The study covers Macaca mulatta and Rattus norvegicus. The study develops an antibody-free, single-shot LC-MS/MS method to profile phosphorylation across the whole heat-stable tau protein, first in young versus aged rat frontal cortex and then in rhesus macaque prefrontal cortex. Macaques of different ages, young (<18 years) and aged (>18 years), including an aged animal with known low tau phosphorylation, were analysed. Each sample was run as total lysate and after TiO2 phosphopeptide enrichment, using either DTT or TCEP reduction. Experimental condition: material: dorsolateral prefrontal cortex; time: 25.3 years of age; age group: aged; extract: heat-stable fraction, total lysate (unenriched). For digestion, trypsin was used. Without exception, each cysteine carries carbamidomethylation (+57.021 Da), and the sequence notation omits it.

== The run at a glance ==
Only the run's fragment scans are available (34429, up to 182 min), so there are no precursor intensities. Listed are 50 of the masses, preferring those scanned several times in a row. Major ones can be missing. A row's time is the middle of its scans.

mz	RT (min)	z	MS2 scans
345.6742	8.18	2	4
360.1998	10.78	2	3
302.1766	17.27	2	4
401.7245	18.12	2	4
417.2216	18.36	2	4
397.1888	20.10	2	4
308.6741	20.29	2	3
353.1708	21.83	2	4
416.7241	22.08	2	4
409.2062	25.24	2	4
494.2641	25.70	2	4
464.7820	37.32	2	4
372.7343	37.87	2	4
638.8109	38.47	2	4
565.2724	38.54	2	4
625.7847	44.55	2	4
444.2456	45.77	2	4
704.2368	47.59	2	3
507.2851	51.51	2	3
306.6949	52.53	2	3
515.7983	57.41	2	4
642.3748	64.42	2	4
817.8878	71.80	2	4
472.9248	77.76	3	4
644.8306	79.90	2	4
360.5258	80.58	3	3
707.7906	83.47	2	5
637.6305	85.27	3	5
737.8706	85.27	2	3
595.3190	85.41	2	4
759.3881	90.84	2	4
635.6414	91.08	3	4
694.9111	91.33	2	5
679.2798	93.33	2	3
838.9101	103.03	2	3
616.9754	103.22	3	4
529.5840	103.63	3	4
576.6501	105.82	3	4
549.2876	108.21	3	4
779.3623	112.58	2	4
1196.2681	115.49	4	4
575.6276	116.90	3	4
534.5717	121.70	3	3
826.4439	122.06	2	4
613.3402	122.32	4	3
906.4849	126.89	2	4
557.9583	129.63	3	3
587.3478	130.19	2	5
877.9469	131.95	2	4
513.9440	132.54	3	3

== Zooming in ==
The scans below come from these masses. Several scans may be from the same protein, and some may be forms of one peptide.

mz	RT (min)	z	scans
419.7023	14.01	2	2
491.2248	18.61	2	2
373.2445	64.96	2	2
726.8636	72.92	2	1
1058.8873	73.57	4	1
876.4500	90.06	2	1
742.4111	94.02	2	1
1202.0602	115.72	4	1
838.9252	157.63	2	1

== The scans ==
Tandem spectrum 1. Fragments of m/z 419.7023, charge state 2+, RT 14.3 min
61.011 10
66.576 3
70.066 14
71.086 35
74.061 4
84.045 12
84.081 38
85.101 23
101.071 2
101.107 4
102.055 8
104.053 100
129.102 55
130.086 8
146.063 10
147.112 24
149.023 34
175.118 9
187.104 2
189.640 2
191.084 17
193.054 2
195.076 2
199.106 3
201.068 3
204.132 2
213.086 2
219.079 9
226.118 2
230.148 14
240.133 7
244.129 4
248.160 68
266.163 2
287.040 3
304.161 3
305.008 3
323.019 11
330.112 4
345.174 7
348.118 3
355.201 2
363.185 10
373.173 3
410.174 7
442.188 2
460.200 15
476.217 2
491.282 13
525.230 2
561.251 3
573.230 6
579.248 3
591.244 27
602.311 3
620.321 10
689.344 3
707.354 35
Sequence: MSEKDTK
Estimated confidence: 99%
Peaks accounted for: {"104.053": "imm. M", "248.160": "y2", "129.102": "y1-18", "84.081": "imm. K-17", "707.354": "y6", "591.244": "b5", "147.112": "y1", "191.084": "a2", "460.200": "internal SEKD", "230.148": "y2-18", "491.282": "y4", "84.045": "imm. E-18", "620.321": "y5", "363.185": "y3", "219.079": "b2", "130.086": "y1-17", "102.055": "imm. E", "345.174": "y3-18", "573.230": "b5-18", "74.061": "imm. T", "101.107": "imm. K", "330.112": "b3-18", "244.129": "internal KD", "689.344": "y6-18", "602.311": "y5-18", "373.173": "internal EKD", "201.068": "b2-18", "348.118": "b3", "476.217": "b4"}

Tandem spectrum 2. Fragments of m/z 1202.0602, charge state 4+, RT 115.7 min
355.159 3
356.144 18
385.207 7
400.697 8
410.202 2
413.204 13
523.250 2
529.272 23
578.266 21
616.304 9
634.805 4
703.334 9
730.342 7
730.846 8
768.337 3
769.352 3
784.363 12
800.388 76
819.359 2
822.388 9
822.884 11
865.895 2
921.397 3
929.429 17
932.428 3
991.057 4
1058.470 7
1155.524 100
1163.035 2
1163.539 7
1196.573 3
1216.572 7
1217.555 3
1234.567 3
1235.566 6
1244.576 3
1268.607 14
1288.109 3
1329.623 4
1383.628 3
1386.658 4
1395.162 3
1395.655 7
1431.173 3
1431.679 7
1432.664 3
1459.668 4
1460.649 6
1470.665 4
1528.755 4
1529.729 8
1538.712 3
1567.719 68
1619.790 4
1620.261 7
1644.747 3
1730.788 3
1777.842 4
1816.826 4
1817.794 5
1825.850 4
Sequence: unknown

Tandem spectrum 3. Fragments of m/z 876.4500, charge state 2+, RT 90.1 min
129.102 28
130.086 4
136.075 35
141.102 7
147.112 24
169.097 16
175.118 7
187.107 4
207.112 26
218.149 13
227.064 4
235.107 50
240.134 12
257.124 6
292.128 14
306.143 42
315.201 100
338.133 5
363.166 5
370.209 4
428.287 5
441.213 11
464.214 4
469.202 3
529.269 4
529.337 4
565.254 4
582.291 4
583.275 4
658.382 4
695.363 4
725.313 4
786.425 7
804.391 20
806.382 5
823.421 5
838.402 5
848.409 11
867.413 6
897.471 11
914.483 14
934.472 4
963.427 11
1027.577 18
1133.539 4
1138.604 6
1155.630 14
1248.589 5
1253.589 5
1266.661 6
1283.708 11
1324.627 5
Sequence: YAAYQQLQQETIPAK
Estimated confidence: 99%
Peaks accounted for: {"315.201": "y3", "235.107": "b2", "306.143": "b3", "136.075": "imm. Y", "129.102": "y1-18", "207.112": "a2", "147.112": "y1", "1027.577": "y9", "169.097": "internal PA", "1155.630": "y10", "914.483": "y8", "292.128": "internal YQ", "218.149": "y2", "897.471": "y8-17", "1283.708": "y11", "441.213": "a4", "786.425": "y7", "141.102": "internal PA-28", "257.124": "internal QQ", "1138.604": "y10-17", "1266.661": "y11-17", "363.166": "internal AYQ", "1324.627": "b11", "838.402": "b7", "428.287": "y4", "370.209": "internal QQL", "725.313": "b6", "130.086": "y1-17", "529.337": "y5", "658.382": "y6", "469.202": "b4"}

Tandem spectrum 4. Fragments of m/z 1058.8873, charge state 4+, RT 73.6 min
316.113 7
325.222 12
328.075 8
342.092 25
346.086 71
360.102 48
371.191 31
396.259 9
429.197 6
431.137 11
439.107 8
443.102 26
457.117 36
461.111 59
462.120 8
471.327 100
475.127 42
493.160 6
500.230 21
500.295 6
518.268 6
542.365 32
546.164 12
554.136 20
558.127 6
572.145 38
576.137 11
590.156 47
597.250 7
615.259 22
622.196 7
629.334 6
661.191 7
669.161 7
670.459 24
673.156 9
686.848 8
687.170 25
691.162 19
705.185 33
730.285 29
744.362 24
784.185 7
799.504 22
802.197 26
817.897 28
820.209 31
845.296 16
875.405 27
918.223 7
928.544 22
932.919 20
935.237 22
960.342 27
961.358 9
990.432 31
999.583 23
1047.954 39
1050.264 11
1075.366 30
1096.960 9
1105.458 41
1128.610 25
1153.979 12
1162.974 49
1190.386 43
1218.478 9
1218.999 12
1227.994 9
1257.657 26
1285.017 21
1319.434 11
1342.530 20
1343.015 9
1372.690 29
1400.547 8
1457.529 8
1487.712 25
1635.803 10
Sequence: LAADEDDDDDDEDDDDEDDDDDDFDDEEAEEKAPVKK
Estimated confidence: 99%
Peaks accounted for: {"471.327": "y4", "346.086": "internal DDD", "461.111": "internal DDDD", "1162.974": "y20^2", "360.102": "internal DED", "1190.386": "b11", "475.127": "internal DEDD", "1105.458": "y19^2", "1047.954": "y18^2", "542.365": "y5", "990.432": "y17^2", "371.191": "b4", "1075.366": "b10", "1372.690": "y12", "730.285": "b7", "817.897": "y14^2", "875.405": "y15^2", "960.342": "b9", "1257.657": "y11", "1128.610": "y10", "342.092": "internal DED-18", "1487.712": "y13", "744.362": "y13^2", "670.459": "y6", "999.583": "y9", "799.504": "y7", "928.544": "y8", "615.259": "b6", "500.230": "b5", "1285.017": "y22^2", "1342.530": "y23^2", "932.919": "y16^2", "325.222": "internal PVK", "1153.979": "y20-18^2", "1218.999": "y21-17^2", "431.137": "internal ADED", "1319.434": "b12", "1096.960": "y19-17^2", "1218.478": "y21-18^2", "396.259": "internal KAPV", "686.848": "y12^2", "1457.529": "y25^2", "316.113": "internal ADE", "597.250": "b6-18", "629.334": "y11^2", "500.295": "y9^2"}

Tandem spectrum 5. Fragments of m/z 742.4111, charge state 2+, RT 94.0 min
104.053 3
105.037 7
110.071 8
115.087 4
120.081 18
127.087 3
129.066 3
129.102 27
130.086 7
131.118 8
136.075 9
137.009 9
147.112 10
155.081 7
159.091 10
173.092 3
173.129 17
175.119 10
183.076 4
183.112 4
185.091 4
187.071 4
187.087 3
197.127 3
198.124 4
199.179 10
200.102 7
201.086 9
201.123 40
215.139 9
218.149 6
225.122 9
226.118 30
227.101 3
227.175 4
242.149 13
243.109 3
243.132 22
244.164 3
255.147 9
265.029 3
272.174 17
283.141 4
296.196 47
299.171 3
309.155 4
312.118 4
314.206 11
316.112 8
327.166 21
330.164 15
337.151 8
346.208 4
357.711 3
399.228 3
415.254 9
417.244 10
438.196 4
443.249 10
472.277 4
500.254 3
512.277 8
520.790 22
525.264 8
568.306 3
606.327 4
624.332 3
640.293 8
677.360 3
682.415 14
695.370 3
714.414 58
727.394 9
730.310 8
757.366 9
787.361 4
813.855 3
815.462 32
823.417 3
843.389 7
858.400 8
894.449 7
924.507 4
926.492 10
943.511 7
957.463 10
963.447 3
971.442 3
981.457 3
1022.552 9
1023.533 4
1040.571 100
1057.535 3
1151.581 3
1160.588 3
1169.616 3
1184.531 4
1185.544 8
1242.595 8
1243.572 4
Sequence: LSLEPQTPSLAQAK isolated at M+1
Estimated confidence: 99%
Peaks accounted for: {"1040.571": "y10", "714.414": "y7", "296.196": "b3-18", "201.123": "b2", "815.462": "y8", "226.118": "internal PQ", "129.102": "y1-18", "520.790": "y10^2", "243.132": "internal LE", "327.166": "internal PQT", "173.129": "a2", "330.164": "internal SLE", "314.206": "b3", "417.244": "y4", "147.112": "y1", "926.492": "y9-17", "443.249": "b4", "215.139": "internal LE-28", "415.254": "a4", "225.122": "internal LE-18", "1022.552": "y10-18", "512.277": "y10-17^2", "130.086": "y1-17", "943.511": "y9", "200.102": "internal AQ", "218.149": "y2", "198.124": "internal PQ-28", "309.155": "internal PQT-18", "185.091": "internal PS", "1023.533": "y10-17", "183.112": "b2-18", "346.208": "y3", "624.332": "internal PQTPSL", "357.711": "y7^2", "568.306": "internal PSLAQA", "399.228": "y8-18^2", "1169.616": "y11", "227.101": "internal EP"}

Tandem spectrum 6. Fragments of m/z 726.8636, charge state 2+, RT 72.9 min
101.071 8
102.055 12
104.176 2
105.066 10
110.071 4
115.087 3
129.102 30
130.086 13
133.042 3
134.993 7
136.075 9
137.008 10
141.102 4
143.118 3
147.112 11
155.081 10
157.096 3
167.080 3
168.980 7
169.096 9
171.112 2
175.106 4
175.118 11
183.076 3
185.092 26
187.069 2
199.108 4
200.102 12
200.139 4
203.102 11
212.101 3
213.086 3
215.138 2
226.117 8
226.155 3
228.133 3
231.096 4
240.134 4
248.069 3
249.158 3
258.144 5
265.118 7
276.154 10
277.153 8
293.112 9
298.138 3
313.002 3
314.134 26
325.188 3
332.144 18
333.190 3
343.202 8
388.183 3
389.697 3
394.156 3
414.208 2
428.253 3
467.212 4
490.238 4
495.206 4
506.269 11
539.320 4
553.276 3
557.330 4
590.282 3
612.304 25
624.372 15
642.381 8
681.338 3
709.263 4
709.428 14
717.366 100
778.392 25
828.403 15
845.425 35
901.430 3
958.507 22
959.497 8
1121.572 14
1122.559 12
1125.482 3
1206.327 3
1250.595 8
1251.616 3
Sequence: TTEYLQPNPAYR
Estimated confidence: 90%
Peaks accounted for: {"717.366": "y6", "845.425": "y7", "314.134": "b3-18", "185.092": "b2-18", "958.507": "y8", "332.144": "b3", "828.403": "y7-17", "1121.572": "y9", "102.055": "imm. E", "175.118": "y1", "203.102": "b2", "506.269": "y4", "136.075": "imm. Y", "293.112": "internal EY", "169.096": "internal PA", "101.071": "imm. Q", "277.153": "internal YL", "226.117": "internal QP", "265.118": "internal EY-28", "495.206": "b4", "231.096": "internal TE", "467.212": "a4", "175.106": "a2", "141.102": "internal PA-28", "212.101": "internal PN", "213.086": "internal TE-18", "249.158": "internal YL-28", "590.282": "b5-18", "394.156": "internal TEY"}

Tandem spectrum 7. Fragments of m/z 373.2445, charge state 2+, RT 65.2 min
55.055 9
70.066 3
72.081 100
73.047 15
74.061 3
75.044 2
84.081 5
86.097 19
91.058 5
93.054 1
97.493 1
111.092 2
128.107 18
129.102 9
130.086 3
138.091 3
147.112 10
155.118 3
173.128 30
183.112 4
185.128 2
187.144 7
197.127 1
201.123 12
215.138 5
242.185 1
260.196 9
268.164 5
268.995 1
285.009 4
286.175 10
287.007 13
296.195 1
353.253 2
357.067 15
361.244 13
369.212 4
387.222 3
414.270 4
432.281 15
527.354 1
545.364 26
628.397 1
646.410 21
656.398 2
Sequence: VTLATLK
Estimated confidence: 95%
Peaks accounted for: {"72.081": "imm. V", "173.128": "a2", "545.364": "y5", "646.410": "y6", "86.097": "imm. L/I", "432.281": "y4", "361.244": "y3", "201.123": "b2", "286.175": "internal TLA", "147.112": "y1", "260.196": "y2", "129.102": "y1-18", "187.144": "internal TL-28", "268.164": "internal TLA-18", "84.081": "imm. K-17", "215.138": "internal TL", "414.270": "y4-18", "183.112": "b2-18", "387.222": "internal TLAT", "74.061": "imm. T", "130.086": "y1-17", "185.128": "internal LA", "527.354": "y5-18", "296.195": "b3-18", "242.185": "y2-18", "197.127": "internal TL-18", "628.397": "y6-18"}

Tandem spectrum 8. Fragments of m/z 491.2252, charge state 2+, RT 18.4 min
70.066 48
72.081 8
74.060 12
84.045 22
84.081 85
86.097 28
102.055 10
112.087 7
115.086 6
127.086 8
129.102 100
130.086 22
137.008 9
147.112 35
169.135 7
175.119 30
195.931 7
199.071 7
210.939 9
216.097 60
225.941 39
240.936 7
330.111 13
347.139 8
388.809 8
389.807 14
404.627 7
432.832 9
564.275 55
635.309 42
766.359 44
Sequence: TNMASSSQR
Estimated confidence: 99%
Peaks accounted for: {"216.097": "b2", "564.275": "y5", "766.359": "y7", "635.309": "y6", "175.119": "y1", "84.045": "imm. Q-17", "330.111": "b3-17", "74.060": "a1", "347.139": "b3", "112.087": "imm. R-17", "199.071": "b2-17"}

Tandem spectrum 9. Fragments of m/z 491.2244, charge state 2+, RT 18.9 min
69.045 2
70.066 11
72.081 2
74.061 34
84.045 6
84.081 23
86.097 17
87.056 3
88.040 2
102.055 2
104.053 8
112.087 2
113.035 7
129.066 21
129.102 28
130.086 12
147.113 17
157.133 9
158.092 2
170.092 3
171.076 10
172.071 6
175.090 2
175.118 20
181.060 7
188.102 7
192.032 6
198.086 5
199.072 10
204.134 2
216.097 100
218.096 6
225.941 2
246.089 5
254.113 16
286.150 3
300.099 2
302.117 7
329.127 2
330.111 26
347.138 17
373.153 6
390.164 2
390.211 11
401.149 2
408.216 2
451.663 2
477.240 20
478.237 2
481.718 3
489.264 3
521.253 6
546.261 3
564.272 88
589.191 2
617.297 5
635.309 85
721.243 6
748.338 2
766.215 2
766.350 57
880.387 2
Same precursor as scan 8. The peaks in common include scan 8's b2, b3, y1, y5, y6 and y7.
Sequence: TNMASSSQR
Estimated confidence: 99%
Peaks accounted for: {"216.097": "b2", "564.272": "y5", "635.309": "y6", "766.350": "y7", "74.061": "a1", "330.111": "b3-17", "477.240": "y4", "175.118": "y1", "347.138": "b3", "390.211": "y3", "199.072": "b2-17", "104.053": "imm. M", "188.102": "a2", "218.096": "internal NM-28", "84.045": "imm. Q-17", "617.297": "y6-18", "198.086": "b2-18", "246.089": "internal NM", "546.261": "y5-18", "87.056": "imm. N", "286.150": "y2-17", "748.338": "y7-18", "158.092": "y1-17", "401.149": "b4-17", "880.387": "y8", "112.087": "imm. R-17", "329.127": "b3-18", "390.164": "internal SSSQ"}

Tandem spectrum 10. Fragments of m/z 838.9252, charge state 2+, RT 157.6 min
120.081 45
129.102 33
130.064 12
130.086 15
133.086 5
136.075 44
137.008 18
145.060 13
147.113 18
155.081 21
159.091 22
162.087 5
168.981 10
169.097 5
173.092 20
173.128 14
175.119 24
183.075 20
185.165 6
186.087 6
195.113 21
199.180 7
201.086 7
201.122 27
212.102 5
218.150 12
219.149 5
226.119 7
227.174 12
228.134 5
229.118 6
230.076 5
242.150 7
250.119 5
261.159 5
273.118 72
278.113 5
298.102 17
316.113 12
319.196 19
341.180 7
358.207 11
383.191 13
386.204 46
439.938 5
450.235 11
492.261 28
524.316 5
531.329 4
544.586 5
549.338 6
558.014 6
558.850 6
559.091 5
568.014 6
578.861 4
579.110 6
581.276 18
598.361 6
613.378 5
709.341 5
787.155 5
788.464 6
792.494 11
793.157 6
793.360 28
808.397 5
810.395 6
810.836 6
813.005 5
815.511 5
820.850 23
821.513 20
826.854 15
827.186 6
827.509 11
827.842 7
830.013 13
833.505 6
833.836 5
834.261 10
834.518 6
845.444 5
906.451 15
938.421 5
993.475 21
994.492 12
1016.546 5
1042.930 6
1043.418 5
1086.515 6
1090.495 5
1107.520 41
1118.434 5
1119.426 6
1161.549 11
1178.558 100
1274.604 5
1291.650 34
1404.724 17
Sequence: SGQLIANSIWDSVMR
Estimated confidence: 99%
Peaks accounted for: {"1178.558": "y10", "273.118": "b3", "386.204": "b4", "1107.520": "y9", "1291.650": "y11", "793.360": "y6", "492.261": "y4", "175.119": "y1", "159.091": "imm. W", "993.475": "y8", "581.276": "y10-17^2", "1404.724": "y12", "906.451": "y7", "145.060": "b2", "1161.549": "y10-17", "358.207": "a4", "1274.604": "y11-17", "1090.495": "y9-17"}

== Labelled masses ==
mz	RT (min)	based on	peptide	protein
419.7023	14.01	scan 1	MSEKDTK	CETN2
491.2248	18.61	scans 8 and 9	TNMASSSQR	CETN2
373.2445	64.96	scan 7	VTLATLK	NPM1
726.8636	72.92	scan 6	TTEYLQPNPAYR	SH3GL3
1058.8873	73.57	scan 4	LAADEDDDDDDEDDDDEDDDDDDFDDEEAEEKAPVKK	NPM1
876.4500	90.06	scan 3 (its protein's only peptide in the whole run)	YAAYQQLQQETIPAK	SRXN1 (rests on one peptide)
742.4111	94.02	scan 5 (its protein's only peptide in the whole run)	LSLEPQTPSLAQAK isolated at M+1	MAST1 (rests on one peptide)
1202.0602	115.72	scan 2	no label	-
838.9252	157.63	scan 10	SGQLIANSIWDSVMR	PRUNE2

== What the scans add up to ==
- Scans 1, 8 and 9: 2 peptides of Centrin-2 (CETN2, F7HT47). These scans cover residues 8-16 and 97-103 of its 172 residues.
- Scans 4 and 7: 2 peptides of Nucleophosmin (NPM1, F7AWJ2). These scans cover residues 74-80 and 158-194 of its 294 residues.